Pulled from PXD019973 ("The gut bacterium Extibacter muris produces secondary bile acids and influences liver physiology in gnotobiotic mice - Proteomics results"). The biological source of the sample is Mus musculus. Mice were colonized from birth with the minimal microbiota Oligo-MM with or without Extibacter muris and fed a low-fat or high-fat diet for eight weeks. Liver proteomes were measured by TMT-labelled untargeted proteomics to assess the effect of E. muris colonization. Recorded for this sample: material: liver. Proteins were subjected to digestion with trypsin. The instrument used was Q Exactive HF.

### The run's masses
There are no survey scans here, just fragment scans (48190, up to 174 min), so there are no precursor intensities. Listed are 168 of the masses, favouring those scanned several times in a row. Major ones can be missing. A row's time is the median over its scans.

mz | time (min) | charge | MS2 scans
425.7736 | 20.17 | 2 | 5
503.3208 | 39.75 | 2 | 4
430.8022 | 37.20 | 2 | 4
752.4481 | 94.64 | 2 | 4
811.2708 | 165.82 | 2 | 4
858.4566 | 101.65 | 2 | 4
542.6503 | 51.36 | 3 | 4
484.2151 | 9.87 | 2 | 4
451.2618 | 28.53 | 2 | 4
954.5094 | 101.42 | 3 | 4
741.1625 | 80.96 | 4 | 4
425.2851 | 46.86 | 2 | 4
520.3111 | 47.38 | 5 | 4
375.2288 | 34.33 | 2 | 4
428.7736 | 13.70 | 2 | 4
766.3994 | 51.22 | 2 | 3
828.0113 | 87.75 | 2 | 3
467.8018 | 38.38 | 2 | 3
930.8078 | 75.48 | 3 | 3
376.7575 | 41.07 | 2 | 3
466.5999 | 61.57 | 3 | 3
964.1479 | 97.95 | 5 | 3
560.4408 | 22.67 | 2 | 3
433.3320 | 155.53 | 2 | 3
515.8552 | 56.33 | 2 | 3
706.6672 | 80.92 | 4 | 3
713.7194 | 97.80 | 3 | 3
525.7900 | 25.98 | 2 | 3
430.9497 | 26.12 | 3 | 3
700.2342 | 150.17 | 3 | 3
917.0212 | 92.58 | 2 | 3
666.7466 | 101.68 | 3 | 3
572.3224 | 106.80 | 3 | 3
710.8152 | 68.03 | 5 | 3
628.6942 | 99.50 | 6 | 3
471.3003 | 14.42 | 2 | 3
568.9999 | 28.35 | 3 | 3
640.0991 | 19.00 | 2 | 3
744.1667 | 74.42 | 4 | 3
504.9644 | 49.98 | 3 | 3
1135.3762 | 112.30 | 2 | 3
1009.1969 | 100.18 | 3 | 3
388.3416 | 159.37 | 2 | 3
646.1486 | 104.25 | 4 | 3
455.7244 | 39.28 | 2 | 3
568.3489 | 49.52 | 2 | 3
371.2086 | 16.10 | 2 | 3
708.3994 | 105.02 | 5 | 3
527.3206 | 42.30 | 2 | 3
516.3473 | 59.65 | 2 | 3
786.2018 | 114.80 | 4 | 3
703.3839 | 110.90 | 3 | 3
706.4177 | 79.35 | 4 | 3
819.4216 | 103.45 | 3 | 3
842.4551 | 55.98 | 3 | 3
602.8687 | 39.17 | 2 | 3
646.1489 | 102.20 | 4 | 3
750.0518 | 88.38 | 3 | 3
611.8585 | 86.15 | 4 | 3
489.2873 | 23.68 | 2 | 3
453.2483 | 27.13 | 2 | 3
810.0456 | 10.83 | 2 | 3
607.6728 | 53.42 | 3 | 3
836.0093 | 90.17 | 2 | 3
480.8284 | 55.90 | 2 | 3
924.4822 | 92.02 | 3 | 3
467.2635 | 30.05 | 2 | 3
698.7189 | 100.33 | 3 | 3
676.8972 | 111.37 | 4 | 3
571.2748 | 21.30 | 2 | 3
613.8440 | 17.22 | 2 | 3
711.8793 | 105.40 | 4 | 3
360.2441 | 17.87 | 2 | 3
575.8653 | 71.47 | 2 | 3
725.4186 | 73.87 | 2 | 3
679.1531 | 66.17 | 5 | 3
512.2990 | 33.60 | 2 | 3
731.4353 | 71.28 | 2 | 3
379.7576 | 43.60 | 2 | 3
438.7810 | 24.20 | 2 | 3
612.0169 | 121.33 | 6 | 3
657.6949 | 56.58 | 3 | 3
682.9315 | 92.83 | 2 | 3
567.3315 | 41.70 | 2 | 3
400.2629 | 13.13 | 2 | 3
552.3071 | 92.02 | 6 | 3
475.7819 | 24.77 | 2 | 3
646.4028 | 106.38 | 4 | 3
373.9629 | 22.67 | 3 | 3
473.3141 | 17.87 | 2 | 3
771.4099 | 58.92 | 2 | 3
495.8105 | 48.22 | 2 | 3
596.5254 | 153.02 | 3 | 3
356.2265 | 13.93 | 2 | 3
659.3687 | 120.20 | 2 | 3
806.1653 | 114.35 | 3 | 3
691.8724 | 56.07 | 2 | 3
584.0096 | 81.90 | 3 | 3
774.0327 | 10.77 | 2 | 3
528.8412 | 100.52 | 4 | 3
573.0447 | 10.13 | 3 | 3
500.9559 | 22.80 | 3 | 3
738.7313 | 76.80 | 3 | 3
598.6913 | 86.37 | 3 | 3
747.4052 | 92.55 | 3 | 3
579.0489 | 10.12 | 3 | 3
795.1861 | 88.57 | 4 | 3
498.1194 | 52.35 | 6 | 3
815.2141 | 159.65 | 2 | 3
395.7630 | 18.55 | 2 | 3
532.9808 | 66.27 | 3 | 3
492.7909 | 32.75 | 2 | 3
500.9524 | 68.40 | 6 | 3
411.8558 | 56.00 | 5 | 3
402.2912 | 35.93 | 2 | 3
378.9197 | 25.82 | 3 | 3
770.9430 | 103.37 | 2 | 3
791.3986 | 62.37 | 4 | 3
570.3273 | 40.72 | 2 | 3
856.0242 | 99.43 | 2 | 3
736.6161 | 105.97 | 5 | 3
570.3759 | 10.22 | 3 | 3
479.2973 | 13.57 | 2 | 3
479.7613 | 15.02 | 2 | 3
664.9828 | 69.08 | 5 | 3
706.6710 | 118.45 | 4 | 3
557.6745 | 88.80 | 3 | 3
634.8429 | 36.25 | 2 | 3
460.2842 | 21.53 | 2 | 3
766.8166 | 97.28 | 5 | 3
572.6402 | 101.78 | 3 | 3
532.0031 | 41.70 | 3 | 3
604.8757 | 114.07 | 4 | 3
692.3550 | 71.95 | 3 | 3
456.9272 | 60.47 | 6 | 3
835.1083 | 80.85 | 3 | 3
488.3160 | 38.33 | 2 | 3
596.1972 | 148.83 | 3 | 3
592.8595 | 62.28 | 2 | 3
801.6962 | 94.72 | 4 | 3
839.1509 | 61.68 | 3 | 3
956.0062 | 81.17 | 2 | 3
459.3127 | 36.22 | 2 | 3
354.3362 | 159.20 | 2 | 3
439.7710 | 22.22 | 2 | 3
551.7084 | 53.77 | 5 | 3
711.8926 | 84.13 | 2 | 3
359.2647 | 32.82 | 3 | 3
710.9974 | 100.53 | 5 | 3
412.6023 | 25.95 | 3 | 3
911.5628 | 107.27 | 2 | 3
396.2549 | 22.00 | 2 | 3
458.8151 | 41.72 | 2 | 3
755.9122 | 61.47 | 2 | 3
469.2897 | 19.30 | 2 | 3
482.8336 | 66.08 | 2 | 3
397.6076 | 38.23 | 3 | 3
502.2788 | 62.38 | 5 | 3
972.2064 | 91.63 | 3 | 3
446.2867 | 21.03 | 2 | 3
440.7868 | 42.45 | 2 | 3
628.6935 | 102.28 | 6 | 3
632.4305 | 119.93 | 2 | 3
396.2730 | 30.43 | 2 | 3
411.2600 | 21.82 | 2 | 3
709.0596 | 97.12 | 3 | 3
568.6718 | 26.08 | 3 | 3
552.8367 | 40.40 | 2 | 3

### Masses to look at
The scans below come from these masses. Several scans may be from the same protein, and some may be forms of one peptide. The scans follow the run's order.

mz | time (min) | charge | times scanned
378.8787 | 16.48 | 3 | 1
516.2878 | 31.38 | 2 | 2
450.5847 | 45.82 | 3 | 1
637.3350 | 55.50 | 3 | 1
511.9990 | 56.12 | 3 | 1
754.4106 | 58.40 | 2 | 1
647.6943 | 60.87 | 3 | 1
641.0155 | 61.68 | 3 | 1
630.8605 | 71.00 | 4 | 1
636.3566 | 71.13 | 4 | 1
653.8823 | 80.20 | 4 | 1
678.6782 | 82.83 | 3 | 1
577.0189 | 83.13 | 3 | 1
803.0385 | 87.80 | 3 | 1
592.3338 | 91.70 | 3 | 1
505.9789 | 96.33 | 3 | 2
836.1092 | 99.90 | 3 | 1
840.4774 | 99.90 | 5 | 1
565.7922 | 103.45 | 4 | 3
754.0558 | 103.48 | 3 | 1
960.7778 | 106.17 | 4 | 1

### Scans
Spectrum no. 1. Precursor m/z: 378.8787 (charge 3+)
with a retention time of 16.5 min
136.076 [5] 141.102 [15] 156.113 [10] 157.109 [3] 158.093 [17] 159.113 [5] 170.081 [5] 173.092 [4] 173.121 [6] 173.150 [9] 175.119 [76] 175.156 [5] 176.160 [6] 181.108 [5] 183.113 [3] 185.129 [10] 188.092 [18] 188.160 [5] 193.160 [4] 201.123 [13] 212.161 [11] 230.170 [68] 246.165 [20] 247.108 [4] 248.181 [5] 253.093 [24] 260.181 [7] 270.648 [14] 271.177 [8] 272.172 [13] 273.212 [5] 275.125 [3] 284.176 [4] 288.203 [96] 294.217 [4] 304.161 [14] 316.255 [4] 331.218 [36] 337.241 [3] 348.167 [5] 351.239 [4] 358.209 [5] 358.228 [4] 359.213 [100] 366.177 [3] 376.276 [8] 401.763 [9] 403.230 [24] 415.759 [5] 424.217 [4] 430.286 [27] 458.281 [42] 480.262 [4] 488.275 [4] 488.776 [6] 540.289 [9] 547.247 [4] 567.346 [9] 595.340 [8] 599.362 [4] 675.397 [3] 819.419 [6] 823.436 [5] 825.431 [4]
Top candidate: (+229.16)-EVHHDIR
Assignment confidence: very strong, 99%
From: Coxsackievirus and adenovirus receptor homolog (Cxadr, P97792)
Assignments:
* 175.119 = y(1)
* 288.203 = y(2)
* 403.230 = y(3)
* 540.289 = y(4)
* 270.648 = y(4)++
* 359.213 = b(1)
* 458.281 = b(2)
* 595.340 = b(3)
* 424.217 = b(5)++
* 157.109 = y(1)-H2O
* 158.093 = y(1)-NH3
* 271.177 = y(2)-NH3
* 331.218 = a(1)
* 430.286 = a(2)
* 567.346 = a(3)
* 253.093 = internal HD
* 275.125 = internal HH
* 366.177 = internal HDI
* 230.170 = intact tag

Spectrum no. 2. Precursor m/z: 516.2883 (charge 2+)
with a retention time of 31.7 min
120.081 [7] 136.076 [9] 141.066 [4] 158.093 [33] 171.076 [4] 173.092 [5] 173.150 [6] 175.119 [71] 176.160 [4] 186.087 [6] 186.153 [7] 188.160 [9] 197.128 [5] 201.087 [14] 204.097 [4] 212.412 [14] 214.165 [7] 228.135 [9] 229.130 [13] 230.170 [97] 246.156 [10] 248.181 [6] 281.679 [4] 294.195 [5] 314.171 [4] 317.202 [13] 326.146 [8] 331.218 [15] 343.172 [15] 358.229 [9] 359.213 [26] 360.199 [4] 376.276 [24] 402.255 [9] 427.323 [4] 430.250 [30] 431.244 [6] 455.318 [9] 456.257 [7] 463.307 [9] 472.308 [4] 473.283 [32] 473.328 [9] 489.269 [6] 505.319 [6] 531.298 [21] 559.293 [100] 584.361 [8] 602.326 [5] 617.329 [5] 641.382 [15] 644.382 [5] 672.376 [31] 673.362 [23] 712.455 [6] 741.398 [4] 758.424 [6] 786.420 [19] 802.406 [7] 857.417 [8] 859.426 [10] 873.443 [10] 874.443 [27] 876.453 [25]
Top candidate: (+229.16)-EAELNAR
Assignment confidence: very strong, 99%
From: Nucleobindin-1 (Nucb1, Q02819) (or a close relative)
Assignments:
* 175.119 = y(1)
* 246.156 = y(2)
* 360.199 = y(3)
* 473.283 = y(4)
* 602.326 = y(5)
* 673.362 = y(6)
* 359.213 = b(1)
* 430.250 = b(2)
* 559.293 = b(3)
* 672.376 = b(4)
* 786.420 = b(5)
* 158.093 = y(1)-NH3
* 229.130 = y(2)-NH3
* 343.172 = y(3)-NH3
* 456.257 = y(4)-NH3
* 331.218 = a(1)
* 402.255 = a(2)
* 531.298 = a(3)
* 644.382 = a(4)
* 758.424 = a(5)
* 173.092 = internal AE-CO
* 186.087 = internal NA
* 201.087 = internal AE
* 228.135 = internal LN
* 314.171 = internal AEL
* 230.170 = intact tag

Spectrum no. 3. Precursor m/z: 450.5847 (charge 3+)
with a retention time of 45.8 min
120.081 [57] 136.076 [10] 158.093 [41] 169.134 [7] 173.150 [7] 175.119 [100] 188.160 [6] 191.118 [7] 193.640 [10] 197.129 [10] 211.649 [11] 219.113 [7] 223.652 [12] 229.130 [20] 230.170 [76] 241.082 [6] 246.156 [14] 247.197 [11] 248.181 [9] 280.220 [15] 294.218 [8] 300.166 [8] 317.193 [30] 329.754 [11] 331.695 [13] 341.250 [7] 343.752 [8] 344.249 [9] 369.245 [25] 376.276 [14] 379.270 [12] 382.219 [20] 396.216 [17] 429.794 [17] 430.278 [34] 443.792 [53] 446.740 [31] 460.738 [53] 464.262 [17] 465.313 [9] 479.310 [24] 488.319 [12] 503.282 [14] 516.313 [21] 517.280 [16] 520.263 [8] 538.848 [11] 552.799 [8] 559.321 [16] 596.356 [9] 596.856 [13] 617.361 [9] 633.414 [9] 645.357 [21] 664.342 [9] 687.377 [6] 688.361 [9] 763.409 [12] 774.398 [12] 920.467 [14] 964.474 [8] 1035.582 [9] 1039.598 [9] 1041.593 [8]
Top candidate: (+229.16)-RFEEELAAR
Assignment confidence: very strong, 99%
From: Nucleobindin-1 (Nucb1, Q02819)
Assignments:
* 175.119 = y(1)
* 246.156 = y(2)
* 317.193 = y(3)
* 430.278 = y(4)
* 559.321 = y(5)
* 688.361 = y(6)
* 964.474 = y(8)
* 193.640 = b(1)++
* 331.695 = b(3)++
* 396.216 = b(4)++
* 920.467 = b(5)
* 460.738 = b(5)++
* 517.280 = b(6)++
* 552.799 = b(7)++
* 158.093 = y(1)-NH3
* 229.130 = y(2)-NH3
* 300.166 = y(3)-NH3
* 516.313 = b(2)-NH3
* 645.357 = b(3)-NH3
* 774.398 = b(4)-NH3
* 120.081 = imm F
* 230.170 = intact tag

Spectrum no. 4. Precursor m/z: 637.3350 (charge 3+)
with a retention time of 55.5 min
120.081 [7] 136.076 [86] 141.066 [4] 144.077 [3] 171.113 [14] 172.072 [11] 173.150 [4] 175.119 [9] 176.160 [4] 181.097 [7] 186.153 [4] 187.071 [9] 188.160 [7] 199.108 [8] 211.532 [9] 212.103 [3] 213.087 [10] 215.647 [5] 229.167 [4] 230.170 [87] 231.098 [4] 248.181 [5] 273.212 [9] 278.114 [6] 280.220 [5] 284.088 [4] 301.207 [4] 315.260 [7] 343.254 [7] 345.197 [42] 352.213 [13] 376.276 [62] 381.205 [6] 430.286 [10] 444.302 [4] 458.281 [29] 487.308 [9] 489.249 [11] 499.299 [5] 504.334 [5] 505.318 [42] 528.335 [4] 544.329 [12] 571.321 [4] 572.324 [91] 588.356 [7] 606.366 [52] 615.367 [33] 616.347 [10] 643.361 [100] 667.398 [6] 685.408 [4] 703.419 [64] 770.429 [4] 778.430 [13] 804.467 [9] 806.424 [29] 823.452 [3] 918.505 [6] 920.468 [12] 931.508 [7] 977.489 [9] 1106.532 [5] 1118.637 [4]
Top candidate: (+229.16)-DINAYNGETPTEK(+229.16)
Assignment confidence: very strong, 99%
From: Peroxiredoxin-6 (Prdx6, O08709)
Assignments:
* 376.276 = y(1)
* 505.318 = y(2)
* 606.366 = y(3)
* 703.419 = y(4)
* 352.213 = y(4)++
* 804.467 = y(5)
* 345.197 = b(1)
* 458.281 = b(2)
* 572.324 = b(3)
* 643.361 = b(4)
* 806.424 = b(5)
* 920.468 = b(6)
* 977.489 = b(7)
* 1106.532 = b(8)
* 487.308 = y(2)-H2O
* 588.356 = y(3)-H2O
* 685.408 = y(4)-H2O
* 430.286 = a(2)
* 544.329 = a(3)
* 615.367 = a(4)
* 778.430 = a(5)
* 144.077 = internal NG-CO
* 171.113 = internal TP-CO
* 172.072 = internal NG
* 181.097 = internal TP-H2O
* 187.071 = internal GE
* 199.108 = internal TP
* 213.087 = internal ET-H2O
* 231.098 = internal ET
* 278.114 = internal YN
* 136.076 = imm Y
* 230.170 = intact tag

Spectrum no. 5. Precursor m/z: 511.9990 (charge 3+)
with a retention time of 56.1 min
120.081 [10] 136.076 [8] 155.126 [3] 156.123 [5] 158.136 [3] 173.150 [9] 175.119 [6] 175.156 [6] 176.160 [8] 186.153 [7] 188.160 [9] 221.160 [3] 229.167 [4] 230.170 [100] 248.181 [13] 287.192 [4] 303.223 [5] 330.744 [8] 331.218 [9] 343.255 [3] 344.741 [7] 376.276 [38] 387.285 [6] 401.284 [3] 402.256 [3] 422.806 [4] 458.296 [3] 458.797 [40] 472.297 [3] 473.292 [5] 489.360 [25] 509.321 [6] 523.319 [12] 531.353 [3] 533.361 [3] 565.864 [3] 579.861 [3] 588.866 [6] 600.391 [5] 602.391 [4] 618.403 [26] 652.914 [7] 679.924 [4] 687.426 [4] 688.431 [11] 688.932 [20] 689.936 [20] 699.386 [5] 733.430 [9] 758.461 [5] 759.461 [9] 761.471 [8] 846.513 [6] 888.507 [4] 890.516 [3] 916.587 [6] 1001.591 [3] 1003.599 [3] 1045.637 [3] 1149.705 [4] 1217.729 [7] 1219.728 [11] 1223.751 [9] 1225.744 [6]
Top candidate: (+229.16)-TK(+229.16)LDELK(+229.16)
Assignment confidence: very strong, 99%
From: Nucleobindin-1 (Nucb1, Q02819)
Assignments:
* 376.276 = y(1)
* 489.360 = y(2)
* 618.403 = y(3)
* 733.430 = y(4)
* 846.513 = y(5)
* 602.391 = y(6)++
* 331.218 = b(1)
* 344.741 = b(2)++
* 401.284 = b(3)++
* 916.587 = b(4)
* 458.797 = b(4)++
* 1045.637 = b(5)
* 523.319 = b(5)++
* 579.861 = b(6)++
* 600.391 = y(3)-H2O
* 303.223 = a(1)
* 230.170 = intact tag

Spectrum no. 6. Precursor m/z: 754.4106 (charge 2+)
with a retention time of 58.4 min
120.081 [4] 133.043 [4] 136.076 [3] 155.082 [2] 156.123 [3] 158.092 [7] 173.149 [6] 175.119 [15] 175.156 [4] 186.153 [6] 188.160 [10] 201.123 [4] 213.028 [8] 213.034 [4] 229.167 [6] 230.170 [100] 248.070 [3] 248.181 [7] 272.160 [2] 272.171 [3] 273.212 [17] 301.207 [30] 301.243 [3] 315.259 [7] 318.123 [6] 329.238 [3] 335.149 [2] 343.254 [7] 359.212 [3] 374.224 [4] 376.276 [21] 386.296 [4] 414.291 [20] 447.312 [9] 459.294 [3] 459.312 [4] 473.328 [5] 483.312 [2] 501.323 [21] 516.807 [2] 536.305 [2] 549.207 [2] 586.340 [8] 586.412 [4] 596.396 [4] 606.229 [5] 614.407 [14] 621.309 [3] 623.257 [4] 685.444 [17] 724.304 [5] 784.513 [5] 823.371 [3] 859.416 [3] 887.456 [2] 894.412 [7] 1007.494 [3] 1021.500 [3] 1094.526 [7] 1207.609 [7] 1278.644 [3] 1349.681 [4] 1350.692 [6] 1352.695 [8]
Top candidate: (+229.16)-ALSIAVTGSGSC(+57.02)R
Assignment confidence: very strong, 99%
From: Dystroglycan 1 (Dag1, Q62165)
Assignments:
* 175.119 = y(1)
* 335.149 = y(2)
* 623.257 = y(6)
* 724.304 = y(7)
* 823.371 = y(8)
* 894.412 = y(9)
* 1007.494 = y(10)
* 1094.526 = y(11)
* 1207.609 = y(12)
* 301.207 = b(1)
* 414.291 = b(2)
* 501.323 = b(3)
* 614.407 = b(4)
* 685.444 = b(5)
* 784.513 = b(6)
* 158.092 = y(1)-NH3
* 318.123 = y(2)-NH3
* 549.207 = y(5)-NH3
* 606.229 = y(6)-NH3
* 483.312 = b(3)-H2O
* 596.396 = b(4)-H2O
* 273.212 = a(1)
* 386.296 = a(2)
* 473.328 = a(3)
* 586.412 = a(4)
* 201.123 = internal LS
* 248.070 = internal SC(+57.02)
* 272.160 = internal SIA
* 133.043 = imm C(cam)
* 230.170 = intact tag

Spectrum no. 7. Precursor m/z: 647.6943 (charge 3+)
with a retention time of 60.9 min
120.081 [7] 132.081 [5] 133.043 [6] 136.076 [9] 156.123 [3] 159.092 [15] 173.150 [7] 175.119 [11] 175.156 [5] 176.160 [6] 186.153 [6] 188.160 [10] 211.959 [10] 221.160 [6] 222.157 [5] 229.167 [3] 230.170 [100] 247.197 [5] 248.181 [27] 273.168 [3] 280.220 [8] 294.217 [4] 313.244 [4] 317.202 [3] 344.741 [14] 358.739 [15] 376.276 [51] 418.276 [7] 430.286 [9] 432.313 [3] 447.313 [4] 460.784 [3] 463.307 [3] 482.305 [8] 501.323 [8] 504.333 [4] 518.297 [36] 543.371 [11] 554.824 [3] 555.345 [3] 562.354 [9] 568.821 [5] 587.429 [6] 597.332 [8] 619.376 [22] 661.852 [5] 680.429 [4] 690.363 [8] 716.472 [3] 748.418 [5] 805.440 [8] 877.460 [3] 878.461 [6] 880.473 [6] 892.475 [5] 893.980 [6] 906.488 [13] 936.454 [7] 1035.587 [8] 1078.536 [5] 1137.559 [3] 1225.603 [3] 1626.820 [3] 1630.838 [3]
Top candidate: (+229.16)-K(+229.16)EFGDTGEGWK(+229.16)
Assignment confidence: very strong, 99%
From: Nucleobindin-1 (Nucb1, Q02819)
Assignments:
* 376.276 = y(1)
* 562.354 = y(2)
* 619.376 = y(3)
* 748.418 = y(4)
* 805.440 = y(5)
* 906.488 = y(6)
* 1078.536 = y(8)
* 1225.603 = y(9)
* 587.429 = b(1)
* 294.217 = b(1)++
* 716.472 = b(2)
* 358.739 = b(2)++
* 460.784 = b(4)++
* 1035.587 = b(5)
* 518.297 = b(5)++
* 568.821 = b(6)++
* 597.332 = b(7)++
* 661.852 = b(8)++
* 690.363 = b(9)++
* 273.168 = y(2)-NH3++
* 120.081 = imm F
* 159.092 = imm W
* 230.170 = intact tag

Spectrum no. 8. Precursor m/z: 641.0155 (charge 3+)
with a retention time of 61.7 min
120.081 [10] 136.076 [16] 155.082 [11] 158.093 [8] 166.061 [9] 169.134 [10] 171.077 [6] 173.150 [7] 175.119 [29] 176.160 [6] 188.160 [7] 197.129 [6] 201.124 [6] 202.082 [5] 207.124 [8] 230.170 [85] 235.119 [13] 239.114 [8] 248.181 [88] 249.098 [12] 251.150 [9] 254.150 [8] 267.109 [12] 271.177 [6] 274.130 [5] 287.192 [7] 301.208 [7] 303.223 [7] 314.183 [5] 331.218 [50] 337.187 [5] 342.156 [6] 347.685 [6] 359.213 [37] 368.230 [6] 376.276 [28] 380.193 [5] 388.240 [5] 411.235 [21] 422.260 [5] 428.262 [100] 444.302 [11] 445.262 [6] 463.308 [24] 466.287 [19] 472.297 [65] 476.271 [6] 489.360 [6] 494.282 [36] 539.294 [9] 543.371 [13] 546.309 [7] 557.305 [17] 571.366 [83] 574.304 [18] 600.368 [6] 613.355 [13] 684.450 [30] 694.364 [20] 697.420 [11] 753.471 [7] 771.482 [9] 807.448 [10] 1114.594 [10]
Top candidate: (+229.16)-ELVLSNNDLHEPGVR
Assignment confidence: very strong, 99%
From: Ribonuclease inhibitor (Rnh1, Q91VI7)
Assignments:
* 175.119 = y(1)
* 428.262 = y(4)
* 557.305 = y(5)
* 694.364 = y(6)
* 347.685 = y(6)++
* 807.448 = y(7)
* 359.213 = b(1)
* 472.297 = b(2)
* 571.366 = b(3)
* 684.450 = b(4)
* 771.482 = b(5)
* 1114.594 = b(8)
* 158.093 = y(1)-NH3
* 314.183 = y(3)-NH3
* 411.235 = y(4)-NH3
* 539.294 = y(5)-H2O
* 753.471 = b(5)-H2O
* 331.218 = a(1)
* 444.302 = a(2)
* 543.371 = a(3)
* 155.082 = internal PG
* 201.124 = internal LS
* 202.082 = internal SN
* 239.114 = internal HE-CO
* 249.098 = internal HE-H2O
* 251.150 = internal LH
* 254.150 = internal PGV
* 267.109 = internal HE
* 380.193 = internal LHE
* 230.170 = intact tag

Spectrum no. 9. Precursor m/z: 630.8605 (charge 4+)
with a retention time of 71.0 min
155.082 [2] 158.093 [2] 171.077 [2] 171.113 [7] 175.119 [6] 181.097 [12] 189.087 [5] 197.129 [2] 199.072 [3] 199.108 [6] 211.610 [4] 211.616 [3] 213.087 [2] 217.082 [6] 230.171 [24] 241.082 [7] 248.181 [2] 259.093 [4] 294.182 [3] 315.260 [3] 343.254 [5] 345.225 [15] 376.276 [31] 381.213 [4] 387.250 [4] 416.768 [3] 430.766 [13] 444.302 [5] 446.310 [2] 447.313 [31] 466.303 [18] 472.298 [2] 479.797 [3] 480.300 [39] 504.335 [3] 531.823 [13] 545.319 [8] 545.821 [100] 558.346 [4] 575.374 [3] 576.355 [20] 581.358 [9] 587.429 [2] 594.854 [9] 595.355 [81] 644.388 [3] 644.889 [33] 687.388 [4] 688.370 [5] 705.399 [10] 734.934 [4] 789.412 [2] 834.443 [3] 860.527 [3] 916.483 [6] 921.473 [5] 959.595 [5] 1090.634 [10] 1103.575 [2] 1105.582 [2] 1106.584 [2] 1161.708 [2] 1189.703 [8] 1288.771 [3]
Top candidate: (+229.16)-K(+229.16)GESVMVVPTLSEEEAK(+229.16)
Assignment confidence: very strong, 99%
From: Peroxiredoxin-6 (Prdx6, O08709)
Assignments:
* 376.276 = y(1)
* 447.313 = y(2)
* 576.355 = y(3)
* 705.399 = y(4)
* 834.443 = y(5)
* 921.473 = y(6)
* 587.429 = b(1)
* 387.250 = b(3)++
* 860.527 = b(4)
* 430.766 = b(4)++
* 959.595 = b(5)
* 480.300 = b(5)++
* 1090.634 = b(6)
* 545.821 = b(6)++
* 1189.703 = b(7)
* 595.355 = b(7)++
* 1288.771 = b(8)
* 644.889 = b(8)++
* 558.346 = y(3)-H2O
* 687.388 = y(4)-H2O
* 688.370 = y(4)-NH3
* 734.934 = b(10)-H2O++
* 1161.708 = a(7)
* 171.113 = internal PT-CO
* 181.097 = internal PT-H2O
* 189.087 = internal ES-CO
* 197.129 = internal VP
* 199.072 = internal ES-H2O
* 199.108 = internal PT
* 217.082 = internal ES
* 241.082 = internal EE-H2O
* 259.093 = internal EE
* 230.171 = intact tag

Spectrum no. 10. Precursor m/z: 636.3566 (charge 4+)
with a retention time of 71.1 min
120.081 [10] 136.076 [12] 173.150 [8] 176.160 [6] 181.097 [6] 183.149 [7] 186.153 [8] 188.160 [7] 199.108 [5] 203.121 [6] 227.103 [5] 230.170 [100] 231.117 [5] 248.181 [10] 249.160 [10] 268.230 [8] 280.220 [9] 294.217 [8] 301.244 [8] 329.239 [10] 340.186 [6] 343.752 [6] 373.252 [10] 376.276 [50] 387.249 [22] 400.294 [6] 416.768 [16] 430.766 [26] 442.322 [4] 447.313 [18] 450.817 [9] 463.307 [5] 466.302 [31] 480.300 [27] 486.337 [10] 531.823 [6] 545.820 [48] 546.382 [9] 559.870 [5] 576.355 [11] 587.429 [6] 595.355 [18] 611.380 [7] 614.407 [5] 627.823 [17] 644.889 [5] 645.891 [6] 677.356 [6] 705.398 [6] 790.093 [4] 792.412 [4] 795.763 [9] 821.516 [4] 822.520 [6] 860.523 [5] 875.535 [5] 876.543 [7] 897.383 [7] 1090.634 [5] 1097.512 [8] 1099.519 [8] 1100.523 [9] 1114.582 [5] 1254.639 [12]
Compared with scan 9, this peptide measures about 21.98 Da heavier. Recurring here: that scan's b(6), b(6)++, b(7)++, b(8)++, y(1), y(2), y(3) and y(4).
Top candidate: (+229.16)-K(+229.16)GESVMVVPTLSEEEAK(+229.16) and a sodium ion in place of a proton (+21.982 Da), position not fixed by the fragments
Assignment confidence: strong, 90%
From: Peroxiredoxin-6 (Prdx6, O08709)
Assignments:
* 376.276 = y(1)
* 447.313 = y(2)
* 576.355 = y(3)
* 705.398 = y(4)
* 1254.639 = y(9)
* 627.823 = y(9)++
* 677.356 = y(10)++
* 792.412 = y(12)++
* 587.429 = b(1)
* 294.217 = b(1)++
* 387.249 = b(3)++
* 860.523 = b(4)
* 430.766 = b(4)++
* 480.300 = b(5)++
* 1090.634 = b(6)
* 545.820 = b(6)++
* 595.355 = b(7)++
* 644.889 = b(8)++
* 230.170 = intact tag

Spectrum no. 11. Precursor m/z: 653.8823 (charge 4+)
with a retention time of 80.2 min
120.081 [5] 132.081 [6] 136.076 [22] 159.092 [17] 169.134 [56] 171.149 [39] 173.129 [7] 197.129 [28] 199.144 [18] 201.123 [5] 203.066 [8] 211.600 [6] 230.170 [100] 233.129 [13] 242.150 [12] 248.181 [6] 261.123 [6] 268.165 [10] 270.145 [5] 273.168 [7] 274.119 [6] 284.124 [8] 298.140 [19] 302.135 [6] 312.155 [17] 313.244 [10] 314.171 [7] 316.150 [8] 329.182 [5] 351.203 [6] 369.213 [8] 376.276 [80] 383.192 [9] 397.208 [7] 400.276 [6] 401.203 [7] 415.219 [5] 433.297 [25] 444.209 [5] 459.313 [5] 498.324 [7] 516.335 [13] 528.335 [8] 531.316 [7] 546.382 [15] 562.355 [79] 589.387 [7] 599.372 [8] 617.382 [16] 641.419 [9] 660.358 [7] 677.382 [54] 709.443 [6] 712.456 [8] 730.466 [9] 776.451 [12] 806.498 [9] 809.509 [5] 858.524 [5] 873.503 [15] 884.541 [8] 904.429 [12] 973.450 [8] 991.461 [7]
Top candidate: VVDSLQLTGTK(+229.16)PVATPVDWK(+229.16)
Assignment confidence: strong, 90%
From: Peroxiredoxin-6 (Prdx6, O08709)
Assignments:
* 376.276 = y(1)
* 562.355 = y(2)
* 677.382 = y(3)
* 776.451 = y(4)
* 873.503 = y(5)
* 199.144 = b(2)
* 314.171 = b(3)
* 401.203 = b(4)
* 273.168 = y(2)-NH3++
* 660.358 = y(3)-NH3
* 383.192 = b(4)-H2O
* 171.149 = a(2)
* 268.165 = internal PVA
* 270.145 = internal ATP
* 284.124 = internal VDS-H2O
* 298.140 = internal DSL-H2O
* 302.135 = internal VDS
* 312.155 = internal PVD
* 316.150 = internal DSL
* 329.182 = internal SLQ
* 369.213 = internal PVAT
* 415.219 = internal VDSL
* 444.209 = internal DSLQ
* 498.324 = internal GTK(+229.16)-H2O
* 516.335 = internal GTK(+229.16)
* 617.382 = internal TGTK(+229.16)
* 159.092 = imm W
* 230.170 = intact tag

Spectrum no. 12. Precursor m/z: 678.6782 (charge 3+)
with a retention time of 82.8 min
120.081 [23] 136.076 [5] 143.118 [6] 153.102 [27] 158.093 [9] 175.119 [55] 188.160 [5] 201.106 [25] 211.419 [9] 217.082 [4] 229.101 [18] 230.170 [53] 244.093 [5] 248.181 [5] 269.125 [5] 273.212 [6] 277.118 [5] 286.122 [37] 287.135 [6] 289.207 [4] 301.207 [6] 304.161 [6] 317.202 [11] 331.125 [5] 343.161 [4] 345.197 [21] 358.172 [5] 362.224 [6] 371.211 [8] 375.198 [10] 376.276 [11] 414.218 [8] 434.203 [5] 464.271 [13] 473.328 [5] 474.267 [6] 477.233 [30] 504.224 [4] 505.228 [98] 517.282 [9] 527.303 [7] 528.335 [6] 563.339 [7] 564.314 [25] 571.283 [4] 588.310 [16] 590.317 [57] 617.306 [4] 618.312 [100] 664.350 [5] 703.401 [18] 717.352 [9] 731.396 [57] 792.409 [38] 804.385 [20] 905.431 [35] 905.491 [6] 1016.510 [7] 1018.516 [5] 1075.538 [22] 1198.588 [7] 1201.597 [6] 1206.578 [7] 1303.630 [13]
Top candidate: (+229.16)-DC(+57.02)LIPMGITSENVAER
Assignment confidence: very strong, 99%
From: 3-ketoacyl-CoA thiolase B, peroxisomal (Acaa1b, Q8VCH0)
Assignments:
* 175.119 = y(1)
* 304.161 = y(2)
* 375.198 = y(3)
* 474.267 = y(4)
* 588.310 = y(5)
* 717.352 = y(6)
* 804.385 = y(7)
* 905.431 = y(8)
* 1018.516 = y(9)
* 1075.538 = y(10)
* 1206.578 = y(11)
* 1303.630 = y(12)
* 345.197 = b(1)
* 505.228 = b(2)
* 618.312 = b(3)
* 731.396 = b(4)
* 1016.510 = b(7)
* 158.093 = y(1)-NH3
* 287.135 = y(2)-NH3
* 358.172 = y(3)-NH3
* 571.283 = y(5)-NH3
* 317.202 = a(1)
* 477.233 = a(2)
* 590.317 = a(3)
* 703.401 = a(4)
* 201.106 = internal PM-CO
* 217.082 = internal SE
* 229.101 = internal PM
* 244.093 = internal EN
* 286.122 = internal PMG
* 331.125 = internal SEN
* 343.161 = internal ENV
* 230.170 = intact tag

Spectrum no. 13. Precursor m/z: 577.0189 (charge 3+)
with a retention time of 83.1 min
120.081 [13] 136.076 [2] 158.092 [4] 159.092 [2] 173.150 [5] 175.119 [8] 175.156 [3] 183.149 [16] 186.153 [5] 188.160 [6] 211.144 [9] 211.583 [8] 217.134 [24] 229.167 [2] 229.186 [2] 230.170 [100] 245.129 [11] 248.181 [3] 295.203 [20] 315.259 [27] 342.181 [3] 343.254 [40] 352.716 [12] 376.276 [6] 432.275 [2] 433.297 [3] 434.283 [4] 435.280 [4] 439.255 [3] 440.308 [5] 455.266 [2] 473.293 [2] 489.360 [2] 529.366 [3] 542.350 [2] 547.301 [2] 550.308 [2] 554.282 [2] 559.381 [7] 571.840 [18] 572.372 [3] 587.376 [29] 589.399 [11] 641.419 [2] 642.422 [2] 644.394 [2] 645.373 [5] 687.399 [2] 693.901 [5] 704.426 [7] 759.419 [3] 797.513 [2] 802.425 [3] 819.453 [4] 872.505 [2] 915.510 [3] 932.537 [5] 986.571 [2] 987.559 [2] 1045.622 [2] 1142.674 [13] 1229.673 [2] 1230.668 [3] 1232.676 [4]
Top candidate: (+229.16)-LPFPIIDDK(+229.16)GR
Assignment confidence: very strong, 99%
From: Peroxiredoxin-6 (Prdx6, O08709)
Assignments:
* 175.119 = y(1)
* 589.399 = y(3)
* 295.203 = y(3)++
* 704.426 = y(4)
* 352.716 = y(4)++
* 819.453 = y(5)
* 932.537 = y(6)
* 1045.622 = y(7)
* 1142.674 = y(8)
* 571.840 = y(8)++
* 645.373 = y(9)++
* 693.901 = y(10)++
* 343.254 = b(1)
* 440.308 = b(2)
* 587.376 = b(3)
* 797.513 = b(5)
* 158.092 = y(1)-NH3
* 572.372 = y(3)-NH3
* 687.399 = y(4)-NH3
* 802.425 = y(5)-NH3
* 915.510 = y(6)-NH3
* 315.259 = a(1)
* 559.381 = a(3)
* 183.149 = internal PI-CO
* 211.144 = internal PI
* 217.134 = internal PF-CO
* 245.129 = internal PF
* 342.181 = internal PFP
* 439.255 = internal PIID
* 455.266 = internal PFPI
* 473.293 = internal DK(+229.16)
* 554.282 = internal PIIDD
* 120.081 = imm F
* 230.170 = intact tag

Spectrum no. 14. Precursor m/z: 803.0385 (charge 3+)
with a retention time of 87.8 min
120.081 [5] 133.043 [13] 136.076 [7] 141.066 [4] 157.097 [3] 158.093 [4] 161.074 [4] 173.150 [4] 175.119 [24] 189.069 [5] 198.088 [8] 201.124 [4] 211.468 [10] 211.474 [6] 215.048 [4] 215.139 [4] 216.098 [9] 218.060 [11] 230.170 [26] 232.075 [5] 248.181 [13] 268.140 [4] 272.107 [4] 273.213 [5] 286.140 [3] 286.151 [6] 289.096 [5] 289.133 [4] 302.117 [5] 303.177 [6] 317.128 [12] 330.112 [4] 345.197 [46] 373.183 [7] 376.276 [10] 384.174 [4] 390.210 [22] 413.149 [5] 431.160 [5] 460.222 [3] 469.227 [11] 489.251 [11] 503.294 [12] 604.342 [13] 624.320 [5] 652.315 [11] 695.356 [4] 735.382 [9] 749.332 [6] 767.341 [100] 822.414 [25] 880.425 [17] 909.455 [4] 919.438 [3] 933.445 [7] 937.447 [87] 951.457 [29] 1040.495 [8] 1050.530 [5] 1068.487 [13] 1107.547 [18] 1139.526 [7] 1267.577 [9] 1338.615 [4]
Top candidate: (+229.16)-N(+0.98)GSYDIGMAC(+57.02)GVESMTLSQR isolated at M+1
Assignment confidence: strong, 90%
From: 3-ketoacyl-CoA thiolase B, peroxisomal (Acaa1b, Q8VCH0)
Assignments:
* 175.119 = y(1)
* 303.177 = y(2)
* 390.210 = y(3)
* 503.294 = y(4)
* 604.342 = y(5)
* 735.382 = y(6)
* 822.414 = y(7)
* 951.457 = y(8)
* 1050.530 = y(9)
* 1107.547 = y(10)
* 1267.577 = y(11)
* 1338.615 = y(12)
* 345.197 = b(1)
* 489.251 = b(3)
* 652.315 = b(4)
* 767.341 = b(5)
* 880.425 = b(6)
* 937.447 = b(7)
* 1068.487 = b(8)
* 1139.526 = b(9)
* 158.093 = y(1)-NH3
* 286.151 = y(2)-NH3
* 373.183 = y(3)-NH3
* 933.445 = y(8)-H2O
* 749.332 = b(5)-H2O
* 919.438 = b(7)-H2O
* 624.320 = a(4)
* 909.455 = a(7)
* 1040.495 = a(8)
* 157.097 = internal GV
* 161.074 = internal GM-CO
* 189.069 = internal GM
* 198.088 = internal SQ-H2O
* 201.124 = internal LS
* 215.139 = internal TL
* 216.098 = internal SQ
* 218.060 = internal C(+57.02)G
* 232.075 = internal AC(+57.02)
* 286.140 = internal DIG
* 289.096 = internal AC(+57.02)G
* 317.128 = internal C(+57.02)GV
* 133.043 = imm C(cam)
* 136.076 = imm Y
* 230.170 = intact tag

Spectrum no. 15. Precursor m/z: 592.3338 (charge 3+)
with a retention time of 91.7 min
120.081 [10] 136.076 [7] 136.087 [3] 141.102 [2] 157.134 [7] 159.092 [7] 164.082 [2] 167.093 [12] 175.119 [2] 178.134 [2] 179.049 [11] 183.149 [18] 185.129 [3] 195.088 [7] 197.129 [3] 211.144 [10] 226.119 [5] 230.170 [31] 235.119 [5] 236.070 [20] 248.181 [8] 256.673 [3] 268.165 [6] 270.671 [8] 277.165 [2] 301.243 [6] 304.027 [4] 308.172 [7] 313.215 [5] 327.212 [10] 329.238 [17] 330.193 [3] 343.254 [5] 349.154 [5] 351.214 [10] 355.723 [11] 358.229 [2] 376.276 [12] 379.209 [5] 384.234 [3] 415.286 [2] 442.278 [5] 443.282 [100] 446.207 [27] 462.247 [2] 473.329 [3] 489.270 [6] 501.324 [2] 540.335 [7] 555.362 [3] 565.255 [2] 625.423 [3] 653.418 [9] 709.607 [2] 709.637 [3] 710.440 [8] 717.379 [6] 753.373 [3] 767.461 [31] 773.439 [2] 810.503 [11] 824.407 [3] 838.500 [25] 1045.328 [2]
Top candidate: (+229.16)-VNPLGGAIALGHPLGC(+57.02)
Assignment confidence: very strong, 99%
From: 3-ketoacyl-CoA thiolase B, peroxisomal (Acaa1b, Q8VCH0) (or a close relative)
Assignments:
* 179.049 = y(1)
* 236.070 = y(2)
* 349.154 = y(3)
* 446.207 = y(4)
* 753.373 = y(7)
* 824.407 = y(8)
* 329.238 = b(1)
* 443.282 = b(2)
* 540.335 = b(3)
* 653.418 = b(4)
* 710.440 = b(5)
* 767.461 = b(6)
* 838.500 = b(7)
* 301.243 = a(1)
* 415.286 = a(2)
* 625.423 = a(4)
* 810.503 = a(7)
* 157.134 = internal AI-CO
* 167.093 = internal GH-CO
* 183.149 = internal PL-CO
* 185.129 = internal AI
* 195.088 = internal GH
* 211.144 = internal PL
* 235.119 = internal HP
* 268.165 = internal PLG
* 308.172 = internal LGH
* 379.209 = internal ALGH
* 230.170 = intact tag

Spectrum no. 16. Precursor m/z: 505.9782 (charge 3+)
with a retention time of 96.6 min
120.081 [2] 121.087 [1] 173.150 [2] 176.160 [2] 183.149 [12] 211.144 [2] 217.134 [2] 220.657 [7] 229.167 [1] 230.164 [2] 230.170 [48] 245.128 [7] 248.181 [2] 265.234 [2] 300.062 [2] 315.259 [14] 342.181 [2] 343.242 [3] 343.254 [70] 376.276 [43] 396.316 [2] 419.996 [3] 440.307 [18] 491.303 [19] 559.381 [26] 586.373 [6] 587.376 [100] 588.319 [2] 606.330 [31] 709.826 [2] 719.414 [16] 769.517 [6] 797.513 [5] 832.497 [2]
Relative to scan 13, the neutral mass is about 213.12 Da lighter. The peaks in common include that scan's b(1), b(2), b(3) and b(5). Moved by the same mass: that scan's y(3) to 376.276 (y(1) here), y(4) to 491.303 (y(2) here), y(5) to 606.330 (y(3) here), y(6) to 719.414 (y(4) here), y(7) to 832.497 (y(5) here).
Top candidate: (+229.16)-LPFPIIDDK(+229.16)
Assignment confidence: very strong, 99%
From: Peroxiredoxin-6 (Prdx6, O08709)
Assignments:
* 376.276 = y(1)
* 491.303 = y(2)
* 606.330 = y(3)
* 719.414 = y(4)
* 832.497 = y(5)
* 343.254 = b(1)
* 440.307 = b(2)
* 587.376 = b(3)
* 797.513 = b(5)
* 588.319 = y(3)-H2O
* 315.259 = a(1)
* 559.381 = a(3)
* 769.517 = a(5)
* 183.149 = internal PI-CO
* 211.144 = internal PI
* 217.134 = internal PF-CO
* 245.128 = internal PF
* 342.181 = internal PFP
* 120.081 = imm F
* 230.170 = intact tag

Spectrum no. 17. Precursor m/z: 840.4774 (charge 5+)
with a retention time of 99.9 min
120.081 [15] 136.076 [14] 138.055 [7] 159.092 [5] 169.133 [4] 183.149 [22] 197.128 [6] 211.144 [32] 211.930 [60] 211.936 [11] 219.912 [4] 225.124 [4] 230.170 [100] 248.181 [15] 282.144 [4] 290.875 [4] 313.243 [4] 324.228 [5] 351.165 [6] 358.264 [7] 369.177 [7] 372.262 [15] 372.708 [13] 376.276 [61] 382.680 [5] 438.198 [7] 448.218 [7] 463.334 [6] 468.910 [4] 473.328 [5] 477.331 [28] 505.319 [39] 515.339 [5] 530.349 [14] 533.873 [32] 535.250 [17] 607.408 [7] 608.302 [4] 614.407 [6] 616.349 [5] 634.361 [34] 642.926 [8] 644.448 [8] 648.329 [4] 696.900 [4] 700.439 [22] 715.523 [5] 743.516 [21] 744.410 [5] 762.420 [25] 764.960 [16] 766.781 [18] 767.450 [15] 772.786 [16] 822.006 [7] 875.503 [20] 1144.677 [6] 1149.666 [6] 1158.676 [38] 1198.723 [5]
Top candidate: (+229.16)-K(+229.16)GVPIIFADELDDSK(+229.16)PPPSSSMPLILQEEK(+229.16) isolated at M+1
Assignment confidence: very strong, 99%
From: Dystroglycan 1 (Dag1, Q62165)
Assignments:
* 376.276 = y(1)
* 505.319 = y(2)
* 634.361 = y(3)
* 762.420 = y(4)
* 875.503 = y(5)
* 1198.723 = y(8)
* 644.448 = b(2)
* 743.516 = b(3)
* 372.262 = b(3)++
* 477.331 = b(5)++
* 533.873 = b(6)++
* 607.408 = b(7)++
* 642.926 = b(8)++
* 700.439 = b(9)++
* 764.960 = b(10)++
* 1158.676 = b(15)++
* 772.786 = b(15)+++
* 358.264 = y(1)-H2O
* 616.349 = y(3)-H2O
* 744.410 = y(4)-H2O
* 372.708 = y(4)-H2O++
* 1149.666 = b(15)-H2O++
* 715.523 = a(3)
* 169.133 = internal VP-CO
* 183.149 = internal PI-CO
* 197.128 = internal VP
* 211.144 = internal PI
* 282.144 = internal PPS
* 324.228 = internal PII
* 369.177 = internal PPSS
* 120.081 = imm F
* 230.170 = intact tag

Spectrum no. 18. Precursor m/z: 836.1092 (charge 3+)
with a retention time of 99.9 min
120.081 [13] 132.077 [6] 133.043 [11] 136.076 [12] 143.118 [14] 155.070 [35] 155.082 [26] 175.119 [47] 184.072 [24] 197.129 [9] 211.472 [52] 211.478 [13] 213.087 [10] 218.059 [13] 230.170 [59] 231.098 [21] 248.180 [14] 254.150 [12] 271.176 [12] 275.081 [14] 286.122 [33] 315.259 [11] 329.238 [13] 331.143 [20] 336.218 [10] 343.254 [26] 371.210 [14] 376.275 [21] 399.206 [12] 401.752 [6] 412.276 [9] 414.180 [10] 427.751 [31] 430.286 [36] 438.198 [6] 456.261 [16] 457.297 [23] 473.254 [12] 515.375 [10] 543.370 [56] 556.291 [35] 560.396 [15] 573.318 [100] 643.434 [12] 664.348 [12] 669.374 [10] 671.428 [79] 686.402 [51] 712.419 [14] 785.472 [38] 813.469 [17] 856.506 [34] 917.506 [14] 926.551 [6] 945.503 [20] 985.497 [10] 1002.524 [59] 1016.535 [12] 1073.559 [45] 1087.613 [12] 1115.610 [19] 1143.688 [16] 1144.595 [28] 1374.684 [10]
Top candidate: (+229.16)-LSLQNC(+57.02)GLTEAGC(+57.02)GILP(+15.99)GMLR isolated at M+1
Assignment confidence: moderate, 75%
Next best: (+229.16)-LSLQNC(+57.02)GLTEAGC(+57.02)GILPGM(+15.99)LR isolated at M+1 - very weak, 15%
The doubt is over which residue is modified.
From: Ribonuclease inhibitor (Rnh1, Q91VI7)
Assignments, taking the likeliest candidate:
* 175.119 = y(1)
* 343.254 = b(1)
* 430.286 = b(2)
* 543.370 = b(3)
* 671.428 = b(4)
* 785.472 = b(5)
* 945.503 = b(6)
* 1002.524 = b(7)
* 1115.610 = b(8)
* 271.176 = y(2)-NH3
* 412.276 = b(2)-H2O
* 985.497 = b(7)-NH3
* 315.259 = a(1)
* 515.375 = a(3)
* 643.434 = a(4)
* 917.506 = a(6)
* 1087.613 = a(8)
* 275.081 = internal GC(+57.02)G
* 331.143 = internal C(+57.02)GL
* 133.043 = imm C(cam)
* 230.170 = intact tag

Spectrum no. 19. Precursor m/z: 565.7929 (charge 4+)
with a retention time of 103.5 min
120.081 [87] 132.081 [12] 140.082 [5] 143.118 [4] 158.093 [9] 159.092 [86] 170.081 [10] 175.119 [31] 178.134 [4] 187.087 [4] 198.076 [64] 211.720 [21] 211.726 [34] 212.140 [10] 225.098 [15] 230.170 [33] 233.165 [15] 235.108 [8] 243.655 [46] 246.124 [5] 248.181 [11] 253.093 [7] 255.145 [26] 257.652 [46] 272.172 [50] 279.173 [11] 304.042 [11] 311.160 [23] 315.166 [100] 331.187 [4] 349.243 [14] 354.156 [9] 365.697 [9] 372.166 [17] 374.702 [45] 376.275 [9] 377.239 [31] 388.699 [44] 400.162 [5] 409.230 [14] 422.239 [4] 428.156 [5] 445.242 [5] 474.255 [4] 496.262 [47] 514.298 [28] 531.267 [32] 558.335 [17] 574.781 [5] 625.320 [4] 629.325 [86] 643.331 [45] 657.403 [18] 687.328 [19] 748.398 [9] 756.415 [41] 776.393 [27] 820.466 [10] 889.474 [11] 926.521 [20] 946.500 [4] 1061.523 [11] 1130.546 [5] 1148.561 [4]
Top candidate: (+229.16)-FHDFLGDSWGILFSHPR
Assignment confidence: very strong, 99%
From: Peroxiredoxin-6 (Prdx6, O08709)
Assignments:
* 175.119 = y(1)
* 272.172 = y(2)
* 409.230 = y(3)
* 496.262 = y(4)
* 643.331 = y(5)
* 756.415 = y(6)
* 926.521 = y(8)
* 377.239 = b(1)
* 514.298 = b(2)
* 257.652 = b(2)++
* 629.325 = b(3)
* 315.166 = b(3)++
* 776.393 = b(4)
* 388.699 = b(4)++
* 889.474 = b(5)
* 445.242 = b(5)++
* 946.500 = b(6)
* 1061.523 = b(7)
* 531.267 = b(7)++
* 1148.561 = b(8)
* 574.781 = b(8)++
* 158.093 = y(1)-NH3
* 255.145 = y(2)-NH3
* 625.320 = y(5)-H2O
* 1130.546 = b(8)-H2O
* 687.328 = b(10)-H2O++
* 349.243 = a(1)
* 748.398 = a(4)
* 225.098 = internal SH
* 235.108 = internal FS
* 253.093 = internal HD
* 354.156 = internal FSH-H2O
* 372.166 = internal FSH
* 400.162 = internal HDF
* 120.081 = imm F
* 159.092 = imm W
* 230.170 = intact tag

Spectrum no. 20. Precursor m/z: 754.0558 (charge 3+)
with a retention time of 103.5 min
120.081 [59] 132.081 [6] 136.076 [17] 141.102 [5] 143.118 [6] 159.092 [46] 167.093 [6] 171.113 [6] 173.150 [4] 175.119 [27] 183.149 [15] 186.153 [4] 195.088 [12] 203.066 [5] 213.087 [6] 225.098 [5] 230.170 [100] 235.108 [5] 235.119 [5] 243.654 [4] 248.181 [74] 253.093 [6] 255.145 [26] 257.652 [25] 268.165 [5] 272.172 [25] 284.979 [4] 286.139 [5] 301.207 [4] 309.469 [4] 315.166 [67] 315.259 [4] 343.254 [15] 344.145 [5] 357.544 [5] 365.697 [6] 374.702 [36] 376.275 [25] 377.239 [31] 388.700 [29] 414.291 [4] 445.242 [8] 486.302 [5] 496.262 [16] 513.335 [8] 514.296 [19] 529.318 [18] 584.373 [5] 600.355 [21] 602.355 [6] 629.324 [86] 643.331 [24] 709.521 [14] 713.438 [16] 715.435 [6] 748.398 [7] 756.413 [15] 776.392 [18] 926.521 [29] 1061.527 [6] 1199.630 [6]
The same neutral mass as scan 19, in a different charge state and at about the same time. Recurring here: that scan's b(5)++, b(7), y(1), y(2), y(4), y(5), y(6) and y(8).
Top candidate: (+229.16)-FHDFLGDSWGILFSHPR
Assignment confidence: very strong, 99%
From: Peroxiredoxin-6 (Prdx6, O08709)
Assignments:
* 175.119 = y(1)
* 272.172 = y(2)
* 496.262 = y(4)
* 643.331 = y(5)
* 756.413 = y(6)
* 926.521 = y(8)
* 1199.630 = y(10)
* 377.239 = b(1)
* 514.296 = b(2)
* 257.652 = b(2)++
* 629.324 = b(3)
* 315.166 = b(3)++
* 776.392 = b(4)
* 388.700 = b(4)++
* 445.242 = b(5)++
* 1061.527 = b(7)
* 255.145 = y(2)-NH3
* 486.302 = a(2)
* 748.398 = a(4)
* 143.118 = internal LG-CO
* 171.113 = internal LG
* 203.066 = internal DS
* 225.098 = internal SH
* 235.108 = internal FS
* 235.119 = internal HP
* 253.093 = internal HD
* 286.139 = internal LGD
* 120.081 = imm F
* 159.092 = imm W
* 230.170 = intact tag

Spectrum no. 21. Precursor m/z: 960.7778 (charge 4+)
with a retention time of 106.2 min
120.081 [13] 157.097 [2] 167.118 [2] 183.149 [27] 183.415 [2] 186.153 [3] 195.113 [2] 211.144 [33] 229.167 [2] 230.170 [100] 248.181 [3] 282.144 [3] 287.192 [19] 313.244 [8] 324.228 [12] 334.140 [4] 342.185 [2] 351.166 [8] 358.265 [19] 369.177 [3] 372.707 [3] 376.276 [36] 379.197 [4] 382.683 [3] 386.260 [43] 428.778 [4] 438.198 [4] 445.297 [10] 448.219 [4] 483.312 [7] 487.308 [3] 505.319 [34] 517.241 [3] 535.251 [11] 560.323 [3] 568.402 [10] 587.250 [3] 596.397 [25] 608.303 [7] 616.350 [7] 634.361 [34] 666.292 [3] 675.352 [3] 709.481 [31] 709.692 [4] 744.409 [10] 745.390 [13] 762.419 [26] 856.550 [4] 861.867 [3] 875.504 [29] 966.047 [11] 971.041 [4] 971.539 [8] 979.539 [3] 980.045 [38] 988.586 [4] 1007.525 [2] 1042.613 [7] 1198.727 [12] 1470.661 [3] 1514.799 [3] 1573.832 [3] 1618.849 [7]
Top candidate: (+229.16)-GVPIIFADELDDSK(+229.16)PPPSSSMPLILQEEK(+229.16)
Assignment confidence: very strong, 99%
From: Dystroglycan 1 (Dag1, Q62165)
Assignments:
* 376.276 = y(1)
* 505.319 = y(2)
* 634.361 = y(3)
* 762.419 = y(4)
* 875.504 = y(5)
* 988.586 = y(6)
* 1198.727 = y(8)
* 287.192 = b(1)
* 386.260 = b(2)
* 483.312 = b(3)
* 596.397 = b(4)
* 709.481 = b(5)
* 856.550 = b(6)
* 1042.613 = b(8)
* 1514.799 = b(12)
* 980.045 = b(14)++
* 487.308 = y(2)-H2O
* 616.350 = y(3)-H2O
* 744.409 = y(4)-H2O
* 745.390 = y(4)-NH3
* 372.707 = y(4)-H2O++
* 1573.832 = y(12)-NH3
* 971.041 = b(14)-H2O++
* 971.539 = b(14)-NH3++
* 358.265 = a(2)
* 568.402 = a(4)
* 167.118 = internal PP-CO
* 183.149 = internal PI-CO
* 195.113 = internal PP
* 211.144 = internal PI
* 282.144 = internal PPS
* 324.228 = internal PII
* 334.140 = internal FAD
* 342.185 = internal MPL
* 369.177 = internal PPSS
* 379.197 = internal PPPS
* 445.297 = internal SK(+229.16)
* 560.323 = internal DSK(+229.16)
* 587.250 = internal PPSSSM
* 675.352 = internal DDSK(+229.16)
* 120.081 = imm F
* 230.170 = intact tag

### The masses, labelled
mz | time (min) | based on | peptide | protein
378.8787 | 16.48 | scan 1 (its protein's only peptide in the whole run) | (+229.16)-EVHHDIR | Cxadr (rests on one peptide)
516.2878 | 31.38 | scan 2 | (+229.16)-EAELNAR | Nucb1 (or a close relative)
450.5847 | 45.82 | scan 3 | (+229.16)-RFEEELAAR | Nucb1
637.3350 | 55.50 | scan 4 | (+229.16)-DINAYNGETPTEK(+229.16) | Prdx6
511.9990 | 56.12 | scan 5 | (+229.16)-TK(+229.16)LDELK(+229.16) | Nucb1
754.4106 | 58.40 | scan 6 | (+229.16)-ALSIAVTGSGSC(+57.02)R | Dag1
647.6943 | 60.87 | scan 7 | (+229.16)-K(+229.16)EFGDTGEGWK(+229.16) | Nucb1
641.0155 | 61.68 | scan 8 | (+229.16)-ELVLSNNDLHEPGVR | Rnh1
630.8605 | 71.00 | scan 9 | (+229.16)-K(+229.16)GESVMVVPTLSEEEAK(+229.16) | Prdx6
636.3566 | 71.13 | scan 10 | (+229.16)-K(+229.16)GESVMVVPTLSEEEAK(+229.16) plus a sodium ion in place of a proton (+21.982 Da), site not determined | Prdx6
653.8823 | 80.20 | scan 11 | VVDSLQLTGTK(+229.16)PVATPVDWK(+229.16) | Prdx6
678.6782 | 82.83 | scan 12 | (+229.16)-DC(+57.02)LIPMGITSENVAER | Acaa1b
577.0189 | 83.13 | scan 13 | (+229.16)-LPFPIIDDK(+229.16)GR | Prdx6
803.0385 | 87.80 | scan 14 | (+229.16)-N(+0.98)GSYDIGMAC(+57.02)GVESMTLSQR isolated at M+1 | Acaa1b
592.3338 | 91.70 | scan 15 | (+229.16)-VNPLGGAIALGHPLGC(+57.02) | Acaa1b (or a close relative)
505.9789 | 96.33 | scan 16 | (+229.16)-LPFPIIDDK(+229.16) | Prdx6
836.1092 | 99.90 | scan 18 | (+229.16)-LSLQNC(+57.02)GLTEAGC(+57.02)GILP(+15.99)GMLR isolated at M+1 (site uncertain) | Rnh1
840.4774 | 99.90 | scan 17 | (+229.16)-K(+229.16)GVPIIFADELDDSK(+229.16)PPPSSSMPLILQEEK(+229.16) isolated at M+1 | Dag1
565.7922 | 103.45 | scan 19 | (+229.16)-FHDFLGDSWGILFSHPR | Prdx6
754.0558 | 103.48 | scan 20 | (+229.16)-FHDFLGDSWGILFSHPR | Prdx6
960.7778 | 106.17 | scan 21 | (+229.16)-GVPIIFADELDDSK(+229.16)PPPSSSMPLILQEEK(+229.16) | Dag1

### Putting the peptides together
- Scans 2, 3, 5 and 7: 4 peptides of Nucleobindin-1 (Nucb1, Q02819). These scans cover residues 97-103, 323-333 and 348-363 of its 459 residues. 1 of the peptides could also come from a close relative.
- Scans 4, 9, 10, 11, 13, 16, 19 and 20: 6 peptides of Peroxiredoxin-6 (Prdx6, O08709). These scans cover residues 25-41, 85-108 and 163-199 of its 224 residues.
- Scans 6, 17 and 21: 3 peptides of Dystroglycan 1 (Dag1, Q62165). These scans cover residues 700-712 and 792-821 of its 893 residues.
- Scans 8 and 18: 2 peptides of Ribonuclease inhibitor (Rnh1, Q91VI7). These scans cover residues 85-105 and 169-183 of its 456 residues.
- Scans 12, 14 and 15: 3 peptides of 3-ketoacyl-CoA thiolase B, peroxisomal (Acaa1b, Q8VCH0). These scans cover residues 139-158, 176-191 and 366-381 of its 424 residues. 1 of the peptides could also come from a close relative.